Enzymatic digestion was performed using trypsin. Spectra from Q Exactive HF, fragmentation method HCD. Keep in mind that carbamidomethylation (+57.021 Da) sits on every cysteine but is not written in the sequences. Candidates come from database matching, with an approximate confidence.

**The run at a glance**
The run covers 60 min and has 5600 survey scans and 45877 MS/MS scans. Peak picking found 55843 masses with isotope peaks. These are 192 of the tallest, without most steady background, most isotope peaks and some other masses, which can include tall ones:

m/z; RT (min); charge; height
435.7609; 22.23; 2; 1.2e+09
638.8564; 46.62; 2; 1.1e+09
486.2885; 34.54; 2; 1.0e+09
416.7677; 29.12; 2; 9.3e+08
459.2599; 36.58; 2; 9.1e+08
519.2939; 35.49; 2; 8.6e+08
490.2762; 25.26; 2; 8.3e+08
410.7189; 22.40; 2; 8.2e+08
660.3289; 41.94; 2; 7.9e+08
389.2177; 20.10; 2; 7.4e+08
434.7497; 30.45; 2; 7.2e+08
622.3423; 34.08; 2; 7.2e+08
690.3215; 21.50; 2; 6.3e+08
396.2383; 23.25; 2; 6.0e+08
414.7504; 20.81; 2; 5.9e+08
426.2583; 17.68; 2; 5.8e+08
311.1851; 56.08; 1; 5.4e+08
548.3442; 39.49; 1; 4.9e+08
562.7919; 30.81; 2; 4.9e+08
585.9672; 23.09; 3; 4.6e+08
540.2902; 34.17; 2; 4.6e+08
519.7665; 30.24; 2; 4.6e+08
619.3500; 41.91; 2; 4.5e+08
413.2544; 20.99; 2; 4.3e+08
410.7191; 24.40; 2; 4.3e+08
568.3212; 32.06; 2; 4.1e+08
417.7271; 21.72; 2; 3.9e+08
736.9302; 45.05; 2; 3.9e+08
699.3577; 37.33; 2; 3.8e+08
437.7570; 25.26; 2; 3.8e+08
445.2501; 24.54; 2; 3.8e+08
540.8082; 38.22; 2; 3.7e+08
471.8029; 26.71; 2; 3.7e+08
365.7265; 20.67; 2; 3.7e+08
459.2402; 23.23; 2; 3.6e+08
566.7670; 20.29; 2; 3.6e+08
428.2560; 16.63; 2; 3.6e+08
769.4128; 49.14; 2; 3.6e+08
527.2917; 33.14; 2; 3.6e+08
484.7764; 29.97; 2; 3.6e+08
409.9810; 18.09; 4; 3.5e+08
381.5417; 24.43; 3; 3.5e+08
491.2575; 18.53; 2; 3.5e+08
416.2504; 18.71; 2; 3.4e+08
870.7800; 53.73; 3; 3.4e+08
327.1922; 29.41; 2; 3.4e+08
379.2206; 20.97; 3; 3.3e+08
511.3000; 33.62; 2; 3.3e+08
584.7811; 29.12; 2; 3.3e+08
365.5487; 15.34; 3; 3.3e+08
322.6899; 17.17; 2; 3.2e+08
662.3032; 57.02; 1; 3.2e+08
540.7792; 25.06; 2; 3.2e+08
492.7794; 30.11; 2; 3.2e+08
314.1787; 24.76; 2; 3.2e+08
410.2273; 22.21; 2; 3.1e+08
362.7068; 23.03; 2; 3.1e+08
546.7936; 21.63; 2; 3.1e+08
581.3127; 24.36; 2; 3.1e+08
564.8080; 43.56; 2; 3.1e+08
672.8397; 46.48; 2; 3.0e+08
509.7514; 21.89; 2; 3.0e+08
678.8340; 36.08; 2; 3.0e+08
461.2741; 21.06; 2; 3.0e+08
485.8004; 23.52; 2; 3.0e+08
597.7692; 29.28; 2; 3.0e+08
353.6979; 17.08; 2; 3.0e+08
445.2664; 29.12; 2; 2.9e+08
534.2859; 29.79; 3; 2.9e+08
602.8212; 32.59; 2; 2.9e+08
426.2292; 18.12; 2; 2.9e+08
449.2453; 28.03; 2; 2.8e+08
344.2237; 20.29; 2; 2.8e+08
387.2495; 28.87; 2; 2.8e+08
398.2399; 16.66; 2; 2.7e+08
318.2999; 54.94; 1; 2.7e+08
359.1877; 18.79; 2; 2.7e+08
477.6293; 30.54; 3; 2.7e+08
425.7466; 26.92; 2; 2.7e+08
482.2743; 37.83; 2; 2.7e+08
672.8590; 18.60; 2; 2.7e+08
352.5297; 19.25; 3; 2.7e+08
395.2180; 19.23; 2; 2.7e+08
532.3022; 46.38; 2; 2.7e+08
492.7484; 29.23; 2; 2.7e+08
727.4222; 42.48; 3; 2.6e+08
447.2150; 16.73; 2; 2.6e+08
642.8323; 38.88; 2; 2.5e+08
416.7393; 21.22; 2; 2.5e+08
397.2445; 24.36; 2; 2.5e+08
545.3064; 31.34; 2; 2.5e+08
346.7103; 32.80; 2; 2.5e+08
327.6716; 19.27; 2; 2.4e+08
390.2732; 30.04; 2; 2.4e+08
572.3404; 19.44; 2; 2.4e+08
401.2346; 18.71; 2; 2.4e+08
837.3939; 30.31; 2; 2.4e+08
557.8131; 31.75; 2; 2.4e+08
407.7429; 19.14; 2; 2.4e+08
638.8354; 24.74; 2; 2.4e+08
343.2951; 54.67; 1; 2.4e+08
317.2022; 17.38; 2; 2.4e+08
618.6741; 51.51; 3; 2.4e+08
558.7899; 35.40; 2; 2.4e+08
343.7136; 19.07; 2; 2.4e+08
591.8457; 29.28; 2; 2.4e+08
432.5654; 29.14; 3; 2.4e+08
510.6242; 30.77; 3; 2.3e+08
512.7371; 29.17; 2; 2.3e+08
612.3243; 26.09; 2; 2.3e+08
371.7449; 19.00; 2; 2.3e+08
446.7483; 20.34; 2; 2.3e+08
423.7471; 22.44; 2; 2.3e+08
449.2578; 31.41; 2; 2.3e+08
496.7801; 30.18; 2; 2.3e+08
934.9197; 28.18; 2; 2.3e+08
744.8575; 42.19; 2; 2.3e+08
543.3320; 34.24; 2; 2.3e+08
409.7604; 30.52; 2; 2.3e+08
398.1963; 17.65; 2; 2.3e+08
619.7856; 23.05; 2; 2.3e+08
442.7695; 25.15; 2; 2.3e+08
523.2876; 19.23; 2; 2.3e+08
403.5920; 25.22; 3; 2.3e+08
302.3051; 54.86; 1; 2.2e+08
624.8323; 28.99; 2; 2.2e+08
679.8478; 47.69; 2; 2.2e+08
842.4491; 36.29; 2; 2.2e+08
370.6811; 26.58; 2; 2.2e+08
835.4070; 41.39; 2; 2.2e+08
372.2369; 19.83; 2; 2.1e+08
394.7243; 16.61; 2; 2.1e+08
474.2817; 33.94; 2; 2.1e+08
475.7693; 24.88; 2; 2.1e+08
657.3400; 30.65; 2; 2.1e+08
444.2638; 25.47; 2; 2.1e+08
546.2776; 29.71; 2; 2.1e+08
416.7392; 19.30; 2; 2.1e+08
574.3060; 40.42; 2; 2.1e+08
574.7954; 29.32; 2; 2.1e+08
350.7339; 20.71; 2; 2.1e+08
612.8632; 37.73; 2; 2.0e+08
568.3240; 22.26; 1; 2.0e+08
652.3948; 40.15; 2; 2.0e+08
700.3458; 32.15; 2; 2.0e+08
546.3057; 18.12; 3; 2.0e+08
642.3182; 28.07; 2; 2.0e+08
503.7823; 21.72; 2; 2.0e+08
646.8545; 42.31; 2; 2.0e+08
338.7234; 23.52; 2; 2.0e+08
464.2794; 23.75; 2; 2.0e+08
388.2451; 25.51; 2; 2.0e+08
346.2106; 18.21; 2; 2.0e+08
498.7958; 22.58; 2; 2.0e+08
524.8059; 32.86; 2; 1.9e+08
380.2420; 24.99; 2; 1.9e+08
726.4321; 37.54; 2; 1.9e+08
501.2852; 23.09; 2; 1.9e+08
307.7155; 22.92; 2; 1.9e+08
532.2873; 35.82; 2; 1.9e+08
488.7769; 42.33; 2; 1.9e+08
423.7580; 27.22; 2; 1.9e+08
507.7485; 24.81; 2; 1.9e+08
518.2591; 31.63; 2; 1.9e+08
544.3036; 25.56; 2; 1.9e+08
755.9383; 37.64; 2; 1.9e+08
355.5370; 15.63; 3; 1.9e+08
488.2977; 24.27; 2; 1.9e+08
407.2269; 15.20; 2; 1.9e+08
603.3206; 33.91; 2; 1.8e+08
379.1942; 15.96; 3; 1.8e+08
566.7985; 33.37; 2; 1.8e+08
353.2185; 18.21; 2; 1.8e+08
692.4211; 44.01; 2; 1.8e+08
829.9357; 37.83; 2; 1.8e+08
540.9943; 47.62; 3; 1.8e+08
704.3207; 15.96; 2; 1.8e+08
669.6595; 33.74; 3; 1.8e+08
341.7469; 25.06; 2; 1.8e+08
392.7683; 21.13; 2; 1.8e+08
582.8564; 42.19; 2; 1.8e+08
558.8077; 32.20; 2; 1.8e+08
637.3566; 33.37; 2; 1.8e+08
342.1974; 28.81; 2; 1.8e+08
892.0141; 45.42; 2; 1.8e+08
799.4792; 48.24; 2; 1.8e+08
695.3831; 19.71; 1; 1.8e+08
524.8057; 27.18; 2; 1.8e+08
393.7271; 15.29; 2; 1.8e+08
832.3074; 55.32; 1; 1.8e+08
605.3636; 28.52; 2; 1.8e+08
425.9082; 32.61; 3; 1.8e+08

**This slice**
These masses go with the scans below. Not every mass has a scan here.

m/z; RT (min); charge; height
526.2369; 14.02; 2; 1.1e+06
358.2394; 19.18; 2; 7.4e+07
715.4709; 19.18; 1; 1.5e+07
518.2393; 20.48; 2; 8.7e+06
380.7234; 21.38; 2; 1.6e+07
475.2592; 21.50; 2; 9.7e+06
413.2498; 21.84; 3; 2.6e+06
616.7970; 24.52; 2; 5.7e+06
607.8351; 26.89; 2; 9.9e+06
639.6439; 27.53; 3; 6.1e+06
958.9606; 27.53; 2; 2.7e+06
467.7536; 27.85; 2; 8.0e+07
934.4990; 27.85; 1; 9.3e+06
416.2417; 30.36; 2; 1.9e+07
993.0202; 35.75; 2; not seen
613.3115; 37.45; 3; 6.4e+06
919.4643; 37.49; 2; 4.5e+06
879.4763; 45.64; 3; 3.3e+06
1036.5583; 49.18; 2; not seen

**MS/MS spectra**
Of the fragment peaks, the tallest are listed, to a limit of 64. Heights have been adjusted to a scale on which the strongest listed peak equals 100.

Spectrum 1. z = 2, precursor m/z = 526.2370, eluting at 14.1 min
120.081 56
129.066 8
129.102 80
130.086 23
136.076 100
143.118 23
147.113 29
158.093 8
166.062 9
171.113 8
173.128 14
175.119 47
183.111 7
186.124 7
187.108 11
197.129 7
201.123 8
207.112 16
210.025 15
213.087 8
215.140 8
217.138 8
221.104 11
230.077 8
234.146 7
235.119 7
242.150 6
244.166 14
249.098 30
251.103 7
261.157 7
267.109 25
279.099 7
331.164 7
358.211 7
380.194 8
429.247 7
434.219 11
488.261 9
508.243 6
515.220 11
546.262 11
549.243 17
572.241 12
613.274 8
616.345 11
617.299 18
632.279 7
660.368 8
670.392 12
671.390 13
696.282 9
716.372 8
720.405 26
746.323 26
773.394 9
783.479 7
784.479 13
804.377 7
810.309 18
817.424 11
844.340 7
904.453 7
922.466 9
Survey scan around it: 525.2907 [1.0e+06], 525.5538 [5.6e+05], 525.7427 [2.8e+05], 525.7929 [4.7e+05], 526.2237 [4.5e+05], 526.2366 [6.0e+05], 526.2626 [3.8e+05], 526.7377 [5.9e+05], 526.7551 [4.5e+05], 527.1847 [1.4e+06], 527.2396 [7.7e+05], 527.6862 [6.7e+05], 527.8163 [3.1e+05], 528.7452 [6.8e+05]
Assignments:
- 129.066: b2
- 158.093: y1-NH3
- 175.119: y1
- 242.150: b3
- 434.219: y3
- 549.243: y4
- 632.279: y5-CH4SO
- 696.282: y5
- 746.323: y6-CH4SO
Peptide: AGINM(ox)DCVR (very likely)
Probable co-eluting peptide: EHILQAGGPK, charge 2, m/z 525.29; its peaks: y1 147.113, y2 244.166, b2 267.109, y4 358.211, b3 380.194, y5 429.247, y7 670.392

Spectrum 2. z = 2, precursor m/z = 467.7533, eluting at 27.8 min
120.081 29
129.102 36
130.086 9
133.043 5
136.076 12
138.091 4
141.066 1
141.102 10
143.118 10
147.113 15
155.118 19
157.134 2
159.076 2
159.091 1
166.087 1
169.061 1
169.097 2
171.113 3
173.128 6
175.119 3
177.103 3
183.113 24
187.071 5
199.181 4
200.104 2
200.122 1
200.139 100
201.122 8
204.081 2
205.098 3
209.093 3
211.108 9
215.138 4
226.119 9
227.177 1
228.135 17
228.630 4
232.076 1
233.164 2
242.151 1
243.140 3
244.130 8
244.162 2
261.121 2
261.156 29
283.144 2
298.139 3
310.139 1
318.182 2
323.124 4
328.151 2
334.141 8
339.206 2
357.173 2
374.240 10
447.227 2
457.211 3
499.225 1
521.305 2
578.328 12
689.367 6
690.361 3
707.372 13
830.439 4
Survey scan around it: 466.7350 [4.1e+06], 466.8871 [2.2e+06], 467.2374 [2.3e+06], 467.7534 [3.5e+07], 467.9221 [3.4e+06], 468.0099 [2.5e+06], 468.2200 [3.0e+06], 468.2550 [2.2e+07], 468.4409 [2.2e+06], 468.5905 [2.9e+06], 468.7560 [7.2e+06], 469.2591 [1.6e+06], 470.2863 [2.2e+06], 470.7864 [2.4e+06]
Assignments:
- 120.081: Imm-F
- 129.102: y1-H2O
- 130.086: y1-NH3
- 147.113: y1
- 159.076: internal EG-CO
- 169.061: internal EG-H2O
- 177.103: internal GF-CO
- 187.071: internal EG
- 200.139: a2
- 205.098: internal GF
- 211.108: b2-NH3
- 228.135: b2
- 244.130: y2-NH3
- 261.156: y2
- 318.182: internal GFL
- 334.141: internal EGF
- 357.173: b3
- 374.240: y3
- 447.227: internal LEGF
- 521.305: y4
- 578.328: y5
- 689.367: y6-H2O
- 707.372: y6
Peptide: NLEGFLNK (very likely)

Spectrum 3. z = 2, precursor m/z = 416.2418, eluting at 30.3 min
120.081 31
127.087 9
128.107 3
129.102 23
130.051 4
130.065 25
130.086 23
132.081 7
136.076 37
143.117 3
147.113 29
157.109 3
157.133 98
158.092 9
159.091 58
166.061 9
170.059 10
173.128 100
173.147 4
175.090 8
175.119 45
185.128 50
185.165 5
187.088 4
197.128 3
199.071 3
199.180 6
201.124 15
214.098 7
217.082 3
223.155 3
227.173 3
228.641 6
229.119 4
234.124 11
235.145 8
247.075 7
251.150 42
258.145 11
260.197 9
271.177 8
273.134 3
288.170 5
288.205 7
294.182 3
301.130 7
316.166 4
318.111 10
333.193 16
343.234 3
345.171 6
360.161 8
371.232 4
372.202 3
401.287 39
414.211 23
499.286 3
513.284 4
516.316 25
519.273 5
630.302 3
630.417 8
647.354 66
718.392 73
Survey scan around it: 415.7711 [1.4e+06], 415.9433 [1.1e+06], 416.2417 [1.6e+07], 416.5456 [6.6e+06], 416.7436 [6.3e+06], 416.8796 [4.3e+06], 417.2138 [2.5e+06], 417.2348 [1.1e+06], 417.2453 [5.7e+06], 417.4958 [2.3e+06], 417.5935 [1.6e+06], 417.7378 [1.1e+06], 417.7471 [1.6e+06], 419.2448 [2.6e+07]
Assignments:
- 157.109: y1-H2O
- 157.133: a2
- 158.092: y1-NH3
- 175.119: y1
- 185.128: b2
- 199.180: internal LL-CO
- 201.124: internal DL-CO
- 227.173: internal LL
- 229.119: internal DL
- 247.075: internal MD
- 271.177: y2-NH3
- 288.205: y2
- 316.166: b3
- 318.111: internal AMD
- 360.161: internal MDL
- 401.287: y3
- 499.286: y4-NH3
- 516.316: y4
- 647.354: y5
- 718.392: y6
Peptide: IAMDLLR (near certain)

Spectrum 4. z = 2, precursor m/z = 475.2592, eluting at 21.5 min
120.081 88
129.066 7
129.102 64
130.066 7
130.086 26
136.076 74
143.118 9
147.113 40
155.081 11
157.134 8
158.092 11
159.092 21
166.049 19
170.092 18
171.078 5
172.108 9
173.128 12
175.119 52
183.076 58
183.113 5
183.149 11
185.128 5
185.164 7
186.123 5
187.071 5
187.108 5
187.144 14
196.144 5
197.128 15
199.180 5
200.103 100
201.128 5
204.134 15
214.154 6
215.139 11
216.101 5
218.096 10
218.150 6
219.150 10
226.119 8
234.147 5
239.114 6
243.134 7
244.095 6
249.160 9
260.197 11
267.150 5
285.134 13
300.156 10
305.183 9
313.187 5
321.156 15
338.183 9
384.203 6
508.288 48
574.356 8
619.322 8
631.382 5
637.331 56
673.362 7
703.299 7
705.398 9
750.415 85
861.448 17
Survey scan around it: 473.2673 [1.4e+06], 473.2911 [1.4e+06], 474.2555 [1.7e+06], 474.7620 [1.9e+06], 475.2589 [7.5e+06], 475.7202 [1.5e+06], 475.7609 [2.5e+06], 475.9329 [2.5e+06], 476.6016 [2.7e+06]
Assignments:
- 136.076: Imm-Y
- 158.092: y1-NH3
- 172.108: a2
- 175.119: y1
- 183.076: b2-NH3
- 187.071: internal EG
- 200.103: b2
- 215.139: internal IE-CO
- 243.134: internal IE
- 300.156: internal IEG
- 313.187: b3
- 321.156: y2-NH3
- 338.183: y2
- 508.288: y4
- 619.322: y5-H2O
- 637.331: y5
- 750.415: y6
- 861.448: y7-NH3
Peptide: AQIEGLYR (near certain)

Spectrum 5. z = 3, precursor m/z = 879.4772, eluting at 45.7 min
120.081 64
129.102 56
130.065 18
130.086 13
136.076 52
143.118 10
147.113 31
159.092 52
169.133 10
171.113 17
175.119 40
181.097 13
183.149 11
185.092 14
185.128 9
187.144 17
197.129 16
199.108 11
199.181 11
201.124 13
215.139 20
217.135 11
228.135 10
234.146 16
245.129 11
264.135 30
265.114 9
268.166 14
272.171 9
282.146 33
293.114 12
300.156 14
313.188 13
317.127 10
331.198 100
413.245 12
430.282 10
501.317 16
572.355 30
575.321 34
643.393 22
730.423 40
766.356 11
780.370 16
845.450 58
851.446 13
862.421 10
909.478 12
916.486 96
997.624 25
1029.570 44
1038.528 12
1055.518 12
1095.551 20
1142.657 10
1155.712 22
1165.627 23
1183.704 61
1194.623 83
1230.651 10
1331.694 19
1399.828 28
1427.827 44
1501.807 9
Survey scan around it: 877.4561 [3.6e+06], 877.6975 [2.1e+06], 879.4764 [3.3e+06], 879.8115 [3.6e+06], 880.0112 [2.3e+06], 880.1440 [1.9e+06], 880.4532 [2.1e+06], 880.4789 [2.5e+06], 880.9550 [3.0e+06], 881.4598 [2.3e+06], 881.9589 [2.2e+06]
Assignments:
- 175.119: y1
- 187.144: a2
- 197.129: b2-H2O
- 215.139: b2
- 268.166: b3-H2O
- 282.146: internal PTT-H2O
- 300.156: internal PTT
- 430.282: y4
- 501.317: y5
- 572.355: y6
- 643.393: y7
- 730.423: y8
- 845.450: y9
- 916.486: y10
- 1029.570: y11
- 1038.528: b9
- 1095.551: b10
- 1142.657: y12
- 1194.623: b11
Peptide: LTALEMLHEGVPTTLIADSAAAAAIR via the M+1 peak (near certain)

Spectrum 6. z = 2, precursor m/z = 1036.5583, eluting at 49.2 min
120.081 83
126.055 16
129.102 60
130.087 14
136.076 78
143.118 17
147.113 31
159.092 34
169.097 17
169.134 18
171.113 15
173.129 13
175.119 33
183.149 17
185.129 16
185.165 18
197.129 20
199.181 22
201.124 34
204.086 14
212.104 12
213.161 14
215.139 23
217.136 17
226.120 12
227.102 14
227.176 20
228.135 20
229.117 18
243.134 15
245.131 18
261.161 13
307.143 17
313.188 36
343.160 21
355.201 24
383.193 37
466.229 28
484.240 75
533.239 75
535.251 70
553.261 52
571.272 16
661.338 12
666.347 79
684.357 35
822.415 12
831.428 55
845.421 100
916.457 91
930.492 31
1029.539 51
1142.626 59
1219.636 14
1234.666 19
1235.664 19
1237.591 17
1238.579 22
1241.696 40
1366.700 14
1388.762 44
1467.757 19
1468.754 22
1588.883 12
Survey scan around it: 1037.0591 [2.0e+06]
Assignments:
- 120.081: Imm-F
- 129.102: y1-H2O
- 130.087: y1-NH3
- 147.113: y1
- 169.097: internal AP
- 173.129: internal SL-CO
- 185.129: internal AL
- 185.165: internal VL-CO
- 197.129: internal LT-H2O
- 199.181: internal LI-CO
- 201.124: internal SL
- 213.161: internal VL
- 215.139: internal LT
- 227.102: internal PE
- 227.176: internal LI
- 261.161: internal LF
- 307.143: y2
- 313.188: internal PSK
- 355.201: a4
- 383.193: b4
- 466.229: b5-H2O
- 484.240: b5
- 533.239: y4
- 553.261: b6-H2O
- 571.272: b6
- 661.338: y5
- 666.347: b7-H2O
- 684.357: b7
- 831.428: b8
- 845.421: y7
- 916.457: y8
- 930.492: b9
- 1029.539: y9
- 1142.626: y10
- 1241.696: y11
- 1388.762: y12
- 1588.883: y14
Peptide: (pyro)-QSALTSLFVLIAPSKPECK (near certain)

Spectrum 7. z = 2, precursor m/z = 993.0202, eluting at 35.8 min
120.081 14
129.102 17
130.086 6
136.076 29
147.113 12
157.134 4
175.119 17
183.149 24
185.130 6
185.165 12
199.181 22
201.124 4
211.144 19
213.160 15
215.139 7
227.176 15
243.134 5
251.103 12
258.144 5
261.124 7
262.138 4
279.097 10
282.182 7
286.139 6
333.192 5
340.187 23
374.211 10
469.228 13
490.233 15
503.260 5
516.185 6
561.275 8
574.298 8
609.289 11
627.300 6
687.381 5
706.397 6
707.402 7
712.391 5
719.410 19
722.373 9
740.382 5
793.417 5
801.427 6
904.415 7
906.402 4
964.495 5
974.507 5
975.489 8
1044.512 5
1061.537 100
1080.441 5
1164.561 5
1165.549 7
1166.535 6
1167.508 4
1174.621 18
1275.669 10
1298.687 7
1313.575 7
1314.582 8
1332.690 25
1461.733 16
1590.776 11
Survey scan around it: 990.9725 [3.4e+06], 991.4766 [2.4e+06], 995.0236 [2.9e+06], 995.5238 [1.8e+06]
Assignments:
- 136.076: Imm-Y
- 157.134: a2
- 175.119: y1
- 183.149: internal PL-CO
- 185.130: b2
- 211.144: internal PL
- 215.139: internal TL
- 243.134: internal LE
- 261.124: internal PY
- 282.182: b3
- 340.187: internal PLE
- 374.211: y3
- 469.228: internal PLEE
- 503.260: y4
- 574.298: y5
- 627.300: internal PLEEGT
- 687.381: y6
- 722.373: y13-H2O++
- 793.417: b8-H2O
- 801.427: y7
- 964.495: y8
- 1044.512: y9-NH3
- 1061.537: y9
- 1174.621: y10
- 1275.669: y11
- 1332.690: y12
- 1461.733: y13
- 1590.776: y14
Peptide: IAPLEEGTLPYNLAEAQR (near certain)

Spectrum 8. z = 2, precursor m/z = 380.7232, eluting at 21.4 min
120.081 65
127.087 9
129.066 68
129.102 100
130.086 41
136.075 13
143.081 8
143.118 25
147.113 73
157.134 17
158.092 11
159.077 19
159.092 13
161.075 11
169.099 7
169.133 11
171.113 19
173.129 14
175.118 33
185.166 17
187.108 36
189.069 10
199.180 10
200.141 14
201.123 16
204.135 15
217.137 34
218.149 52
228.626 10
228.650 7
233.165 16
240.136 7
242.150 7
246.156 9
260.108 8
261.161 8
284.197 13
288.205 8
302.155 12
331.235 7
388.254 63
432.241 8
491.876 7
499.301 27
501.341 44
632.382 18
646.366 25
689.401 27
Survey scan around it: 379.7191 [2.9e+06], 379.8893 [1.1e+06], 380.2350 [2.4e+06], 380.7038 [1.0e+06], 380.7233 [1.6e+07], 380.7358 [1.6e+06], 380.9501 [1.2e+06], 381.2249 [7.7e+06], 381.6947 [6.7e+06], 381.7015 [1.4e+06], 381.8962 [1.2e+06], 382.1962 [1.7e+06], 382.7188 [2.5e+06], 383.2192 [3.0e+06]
Assignments:
- 129.066: b2
- 129.102: y1-H2O
- 130.086: y1-NH3
- 147.113: y1
- 200.141: y2-H2O
- 201.123: y2-NH3
- 218.149: y2
- 242.150: internal GLA
- 260.108: b3
- 284.197: internal IGL
- 302.155: internal GMI
- 331.235: y3
- 388.254: y4
- 501.341: y5
- 632.382: y6
- 689.401: y7
Peptide: AGMIGLAK (near certain)

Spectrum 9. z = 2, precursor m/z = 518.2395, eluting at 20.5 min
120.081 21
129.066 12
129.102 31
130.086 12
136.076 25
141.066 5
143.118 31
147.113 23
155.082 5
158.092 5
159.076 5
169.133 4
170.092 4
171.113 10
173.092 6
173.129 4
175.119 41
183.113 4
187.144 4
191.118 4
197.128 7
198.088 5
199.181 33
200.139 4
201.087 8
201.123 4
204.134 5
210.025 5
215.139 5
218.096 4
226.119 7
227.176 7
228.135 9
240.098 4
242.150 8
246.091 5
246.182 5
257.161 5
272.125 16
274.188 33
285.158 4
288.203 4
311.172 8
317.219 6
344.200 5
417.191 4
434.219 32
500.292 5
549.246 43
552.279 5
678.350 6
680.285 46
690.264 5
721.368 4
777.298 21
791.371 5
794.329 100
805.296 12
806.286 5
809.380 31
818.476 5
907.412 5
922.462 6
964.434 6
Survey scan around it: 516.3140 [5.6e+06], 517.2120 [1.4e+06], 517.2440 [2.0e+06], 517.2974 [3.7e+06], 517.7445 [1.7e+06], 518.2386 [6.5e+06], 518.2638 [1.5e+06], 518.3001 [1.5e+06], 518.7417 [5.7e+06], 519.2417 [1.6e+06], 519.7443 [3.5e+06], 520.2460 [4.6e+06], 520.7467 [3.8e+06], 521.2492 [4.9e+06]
Compared with scan 1, this peptide measures about 15.99 Da lighter. The peaks in common include scan 1's b2, b3, y1, y3 and y4. Moved by the same mass: that scan's y5 to 680.285.
Assignments:
- 129.066: b2
- 143.118: internal GI-CO
- 158.092: y1-NH3
- 171.113: internal GI
- 175.119: y1
- 200.139: internal IN-CO
- 218.096: internal NM-CO
- 228.135: internal IN
- 242.150: b3
- 246.091: internal NM
- 257.161: y2-NH3
- 274.188: y2
- 285.158: internal GIN
- 417.191: y3-NH3
- 434.219: y3
- 549.246: y4
- 680.285: y5
- 777.298: y6-NH3
- 794.329: y6
- 907.412: y7
- 964.434: y8
Peptide: AGINMDCVR (near certain)

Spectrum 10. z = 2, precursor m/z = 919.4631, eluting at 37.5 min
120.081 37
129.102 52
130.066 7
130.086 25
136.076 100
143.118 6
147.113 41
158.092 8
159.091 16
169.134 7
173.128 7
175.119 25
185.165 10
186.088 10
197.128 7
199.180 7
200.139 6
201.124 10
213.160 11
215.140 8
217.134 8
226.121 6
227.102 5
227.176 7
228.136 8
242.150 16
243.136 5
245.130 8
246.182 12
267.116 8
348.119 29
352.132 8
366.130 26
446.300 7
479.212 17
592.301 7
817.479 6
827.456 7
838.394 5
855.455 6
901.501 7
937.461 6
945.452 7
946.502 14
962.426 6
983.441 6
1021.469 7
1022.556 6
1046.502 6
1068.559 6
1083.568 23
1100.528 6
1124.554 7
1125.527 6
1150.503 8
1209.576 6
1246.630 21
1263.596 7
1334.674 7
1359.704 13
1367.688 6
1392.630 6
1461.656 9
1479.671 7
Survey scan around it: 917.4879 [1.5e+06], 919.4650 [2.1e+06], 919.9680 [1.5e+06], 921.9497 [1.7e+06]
Assignments:
- 129.102: y1-H2O
- 130.086: y1-NH3
- 136.076: Imm-Y
- 147.113: y1
- 173.128: internal SL-CO
- 185.165: internal LV-CO
- 199.180: internal LL-CO
- 201.124: internal SL
- 213.160: internal LV
- 215.140: internal EL-CO
- 227.176: internal LL
- 243.136: internal EL
- 246.182: y2
- 348.119: b3-H2O
- 366.130: b3
- 446.300: y4
- 479.212: b4
- 592.301: b5
- 817.479: y7
- 946.502: y8
- 1021.469: b8
- 1083.568: y9
- 1150.503: b9
- 1246.630: y10
- 1263.596: b10
- 1359.704: y11
- 1392.630: b11
- 1461.656: b12-H2O
- 1479.671: b12
Peptide: DSYLLYHEELESLVK (near certain)

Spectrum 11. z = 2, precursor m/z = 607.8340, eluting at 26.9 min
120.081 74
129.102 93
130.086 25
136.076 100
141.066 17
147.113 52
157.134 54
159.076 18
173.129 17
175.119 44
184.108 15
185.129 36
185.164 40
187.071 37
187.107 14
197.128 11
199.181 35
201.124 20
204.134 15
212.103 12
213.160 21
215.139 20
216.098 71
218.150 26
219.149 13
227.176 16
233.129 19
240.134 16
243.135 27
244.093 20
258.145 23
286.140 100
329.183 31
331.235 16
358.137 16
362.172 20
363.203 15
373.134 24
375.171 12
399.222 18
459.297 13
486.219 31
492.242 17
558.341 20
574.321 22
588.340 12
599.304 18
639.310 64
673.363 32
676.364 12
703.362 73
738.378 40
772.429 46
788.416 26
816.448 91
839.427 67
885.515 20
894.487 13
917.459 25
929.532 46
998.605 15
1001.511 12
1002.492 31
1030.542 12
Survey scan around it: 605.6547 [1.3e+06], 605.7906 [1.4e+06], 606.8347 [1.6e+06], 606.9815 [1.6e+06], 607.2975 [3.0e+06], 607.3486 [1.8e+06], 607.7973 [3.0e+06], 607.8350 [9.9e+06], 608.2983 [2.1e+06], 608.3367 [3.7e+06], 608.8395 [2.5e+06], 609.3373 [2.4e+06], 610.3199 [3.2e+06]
Assignments:
- 129.102: y1-H2O
- 130.086: y1-NH3
- 147.113: y1
- 159.076: a2
- 187.071: b2
- 201.124: y2-NH3
- 218.150: y2
- 258.145: a3
- 286.140: b3
- 331.235: y3
- 373.134: internal EDQ
- 399.222: b4
- 459.297: y4
- 486.219: internal IEDQ
- 574.321: y5
- 703.362: y6
- 816.448: y7
- 929.532: y8
Peptide: ADVLIEDQLAK (toss-up) / ADVLIEDQIAK (toss-up)
Leucine and isoleucine cannot be told apart here.
Probable co-eluting peptide: NPYTVFESTR, charge 2, m/z 607.30; its peaks: y1 175.119, b2 212.103, y4 492.242, y5 639.310, y6 738.378, y7 839.427, y8 1002.492

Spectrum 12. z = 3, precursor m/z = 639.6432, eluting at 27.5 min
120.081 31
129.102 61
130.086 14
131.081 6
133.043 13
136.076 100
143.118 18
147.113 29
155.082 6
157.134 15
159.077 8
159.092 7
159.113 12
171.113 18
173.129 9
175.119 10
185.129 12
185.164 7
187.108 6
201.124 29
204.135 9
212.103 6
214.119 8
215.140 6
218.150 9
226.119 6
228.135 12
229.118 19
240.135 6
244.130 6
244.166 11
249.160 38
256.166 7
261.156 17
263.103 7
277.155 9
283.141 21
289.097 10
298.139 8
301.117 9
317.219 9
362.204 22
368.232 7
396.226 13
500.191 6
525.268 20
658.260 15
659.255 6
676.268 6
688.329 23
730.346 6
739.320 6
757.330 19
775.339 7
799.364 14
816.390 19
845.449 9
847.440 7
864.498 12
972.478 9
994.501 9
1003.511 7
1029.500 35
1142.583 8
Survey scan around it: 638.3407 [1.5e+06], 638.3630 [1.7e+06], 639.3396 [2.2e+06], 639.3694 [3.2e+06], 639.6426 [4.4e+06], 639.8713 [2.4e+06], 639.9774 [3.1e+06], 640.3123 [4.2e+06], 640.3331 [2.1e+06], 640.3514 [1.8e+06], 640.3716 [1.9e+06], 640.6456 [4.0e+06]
Assignments:
- 129.102: y1-H2O
- 130.086: y1-NH3
- 131.081: y2++
- 133.043: Imm-C(cam)
- 136.076: Imm-Y
- 143.118: internal IG-CO
- 147.113: y1
- 159.077: b2
- 171.113: internal IG
- 173.129: internal TV-CO
- 201.124: internal TV
- 214.119: internal GGV
- 228.135: internal VQ
- 244.130: y2-NH3
- 261.156: y2
- 289.097: internal CQ
- 362.204: y3
- 500.191: b5-H2O
- 525.268: y4
- 658.260: b7-H2O
- 676.268: b7
- 688.329: y5
- 757.330: b8-H2O
- 775.339: b8
- 799.364: y6-NH3
- 816.390: y6
- 972.478: y8
- 1029.500: y9
- 1142.583: y10
Peptide: GTCQAGTVIGGVQYYTNK (near certain)

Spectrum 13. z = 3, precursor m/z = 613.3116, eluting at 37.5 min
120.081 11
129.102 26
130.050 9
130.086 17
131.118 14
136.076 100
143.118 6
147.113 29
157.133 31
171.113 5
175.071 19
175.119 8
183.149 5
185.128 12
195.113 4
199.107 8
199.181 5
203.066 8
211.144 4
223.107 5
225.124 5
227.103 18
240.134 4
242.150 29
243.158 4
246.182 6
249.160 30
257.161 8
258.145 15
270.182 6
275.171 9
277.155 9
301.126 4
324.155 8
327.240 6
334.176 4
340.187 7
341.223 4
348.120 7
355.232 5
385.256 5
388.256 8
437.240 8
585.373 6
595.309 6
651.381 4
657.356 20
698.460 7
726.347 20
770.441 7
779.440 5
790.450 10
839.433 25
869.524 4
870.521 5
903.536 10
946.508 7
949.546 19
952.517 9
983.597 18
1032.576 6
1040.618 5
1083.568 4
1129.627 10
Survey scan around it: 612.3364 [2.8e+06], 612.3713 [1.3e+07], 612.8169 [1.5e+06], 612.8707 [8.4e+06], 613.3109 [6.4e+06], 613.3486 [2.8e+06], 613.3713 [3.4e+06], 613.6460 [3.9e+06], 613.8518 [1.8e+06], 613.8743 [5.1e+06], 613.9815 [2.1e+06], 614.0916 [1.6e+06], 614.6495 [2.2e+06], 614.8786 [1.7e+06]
Same neutral mass as scan 10, at another charge and at about the same time. The peaks in common include scan 10's y1, y2, y8 and y9.
Assignments:
- 129.102: y1-H2O
- 130.086: y1-NH3
- 136.076: Imm-Y
- 147.113: y1
- 175.071: a2
- 203.066: b2
- 246.182: y2
- 348.120: b3-H2O
- 946.508: y8
- 1083.568: y9
Peptide: DSYLLYHEELESLVK (very likely)
Probable co-eluting peptide: AIGLVIPELNGK, charge 2, m/z 612.37; its peaks: b2 185.128, b3 242.150, b4 355.232, y6 657.356, y7 770.441

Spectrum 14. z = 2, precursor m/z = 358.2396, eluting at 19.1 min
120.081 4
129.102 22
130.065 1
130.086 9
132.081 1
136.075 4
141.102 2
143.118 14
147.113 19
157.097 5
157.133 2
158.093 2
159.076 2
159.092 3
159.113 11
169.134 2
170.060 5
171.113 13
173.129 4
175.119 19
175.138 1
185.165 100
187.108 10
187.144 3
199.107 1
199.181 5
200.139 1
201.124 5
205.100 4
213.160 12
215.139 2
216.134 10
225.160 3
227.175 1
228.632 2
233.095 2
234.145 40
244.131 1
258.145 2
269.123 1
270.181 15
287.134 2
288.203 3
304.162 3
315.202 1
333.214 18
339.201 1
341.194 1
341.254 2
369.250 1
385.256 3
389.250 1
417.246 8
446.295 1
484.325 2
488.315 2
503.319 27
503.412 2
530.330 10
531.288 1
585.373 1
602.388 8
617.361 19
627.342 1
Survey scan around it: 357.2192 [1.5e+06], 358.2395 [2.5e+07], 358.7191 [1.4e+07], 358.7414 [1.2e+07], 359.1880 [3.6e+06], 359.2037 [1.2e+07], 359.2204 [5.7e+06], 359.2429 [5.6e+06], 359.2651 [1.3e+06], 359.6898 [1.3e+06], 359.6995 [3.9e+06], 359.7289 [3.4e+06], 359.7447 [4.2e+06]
Assignments:
- 129.102: y1-H2O
- 130.086: y1-NH3
- 143.118: internal GI-CO
- 147.113: y1
- 157.097: internal VG
- 159.113: internal VS-CO
- 171.113: internal GI
- 185.165: a2
- 187.108: internal VS
- 213.160: b2
- 215.139: y4-NH3++
- 216.134: y2-H2O
- 234.145: y2
- 270.181: b3
- 315.202: y3-H2O
- 333.214: y3
- 369.250: internal VGIV
- 446.295: y4
- 503.319: y5
- 602.388: y6
Peptide: LVGIVSK (near certain)

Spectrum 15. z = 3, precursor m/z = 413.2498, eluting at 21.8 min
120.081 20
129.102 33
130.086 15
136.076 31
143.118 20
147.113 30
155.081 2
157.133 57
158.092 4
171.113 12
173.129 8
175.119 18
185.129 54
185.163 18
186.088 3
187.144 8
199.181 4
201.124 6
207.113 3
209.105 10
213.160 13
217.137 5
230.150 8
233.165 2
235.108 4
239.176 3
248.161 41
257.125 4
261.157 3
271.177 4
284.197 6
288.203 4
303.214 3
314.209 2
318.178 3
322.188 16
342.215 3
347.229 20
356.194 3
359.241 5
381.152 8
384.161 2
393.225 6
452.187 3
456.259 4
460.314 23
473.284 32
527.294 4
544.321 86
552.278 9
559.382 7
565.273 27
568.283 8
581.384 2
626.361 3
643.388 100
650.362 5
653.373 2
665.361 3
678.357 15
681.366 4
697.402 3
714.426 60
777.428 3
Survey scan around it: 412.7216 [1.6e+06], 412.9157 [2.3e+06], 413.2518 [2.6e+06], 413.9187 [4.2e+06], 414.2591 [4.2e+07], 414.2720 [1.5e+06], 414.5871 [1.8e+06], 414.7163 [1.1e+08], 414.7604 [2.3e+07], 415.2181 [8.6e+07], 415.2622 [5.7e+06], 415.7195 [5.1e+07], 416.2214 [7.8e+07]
Assignments:
- 129.102: y1-H2O
- 130.086: y1-NH3
- 147.113: y1
- 157.133: a2
- 185.129: b2
- 230.150: y2-H2O
- 248.161: y2
- 314.209: internal IVT
- 322.188: b3
- 347.229: y3
- 381.152: internal HAGD
- 393.225: b4
- 460.314: y4
- 559.382: y5
- 565.273: b6
- 650.362: a7
- 678.357: b7
- 777.428: b8
Peptide: IAHAGDIVIVTK via the M+1 peak (near certain)

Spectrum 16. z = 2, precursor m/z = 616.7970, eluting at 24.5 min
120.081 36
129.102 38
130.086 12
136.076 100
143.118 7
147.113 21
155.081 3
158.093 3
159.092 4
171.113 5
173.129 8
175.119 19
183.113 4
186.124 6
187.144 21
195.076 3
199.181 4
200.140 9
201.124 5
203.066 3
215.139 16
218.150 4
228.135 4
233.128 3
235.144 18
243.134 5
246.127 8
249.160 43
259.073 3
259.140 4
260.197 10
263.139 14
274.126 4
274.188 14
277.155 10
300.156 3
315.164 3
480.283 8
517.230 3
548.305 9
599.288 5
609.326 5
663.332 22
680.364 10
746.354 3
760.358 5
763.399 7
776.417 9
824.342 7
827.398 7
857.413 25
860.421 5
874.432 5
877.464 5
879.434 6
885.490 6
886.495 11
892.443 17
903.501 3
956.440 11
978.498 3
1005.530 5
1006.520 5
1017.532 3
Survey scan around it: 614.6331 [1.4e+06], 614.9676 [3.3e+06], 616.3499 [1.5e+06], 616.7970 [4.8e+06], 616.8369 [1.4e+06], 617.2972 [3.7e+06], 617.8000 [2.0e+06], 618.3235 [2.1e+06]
Assignments:
- 129.102: y1-H2O
- 130.086: y1-NH3
- 136.076: Imm-Y
- 147.113: y1
- 249.160: a2
- 260.197: y2
- 277.155: b2
- 480.283: y4
- 609.326: y5
- 663.332: y6-NH3
- 680.364: y6
- 763.399: y7-CH4SO
- 827.398: y7
- 892.443: y8-CH4SO
- 956.440: y8
- 1005.530: y9-CH4SO
Peptide: YLEM(ox)AEGYIK (near certain)
Probable co-eluting peptide: GKEYGSSDFTIDSSNLK, charge 3, m/z 616.63; its peaks: b2 186.124, b3 315.164, y5 548.305, y7 776.417, b8 824.342, y8 877.464

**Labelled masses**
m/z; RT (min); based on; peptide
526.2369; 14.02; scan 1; AGINM(ox)DCVR
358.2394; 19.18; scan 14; LVGIVSK
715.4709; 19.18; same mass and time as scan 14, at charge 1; LVGIVSK
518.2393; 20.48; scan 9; AGINMDCVR
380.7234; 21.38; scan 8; AGMIGLAK
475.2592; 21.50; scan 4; AQIEGLYR
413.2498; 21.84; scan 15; IAHAGDIVIVTK via the M+1 peak
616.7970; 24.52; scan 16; YLEM(ox)AEGYIK
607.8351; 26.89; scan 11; ADVLIEDQLAK (I or L uncertain)
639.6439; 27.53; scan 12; GTCQAGTVIGGVQYYTNK
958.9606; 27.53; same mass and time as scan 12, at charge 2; GTCQAGTVIGGVQYYTNK
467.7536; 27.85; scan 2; NLEGFLNK
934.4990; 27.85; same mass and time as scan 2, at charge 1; NLEGFLNK
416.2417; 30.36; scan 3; IAMDLLR
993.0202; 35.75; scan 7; IAPLEEGTLPYNLAEAQR
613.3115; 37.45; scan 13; DSYLLYHEELESLVK
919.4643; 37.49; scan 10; DSYLLYHEELESLVK
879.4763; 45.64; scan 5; LTALEMLHEGVPTTLIADSAAAAAIR via the M+1 peak
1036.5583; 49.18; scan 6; (pyro)-QSALTSLFVLIAPSKPECK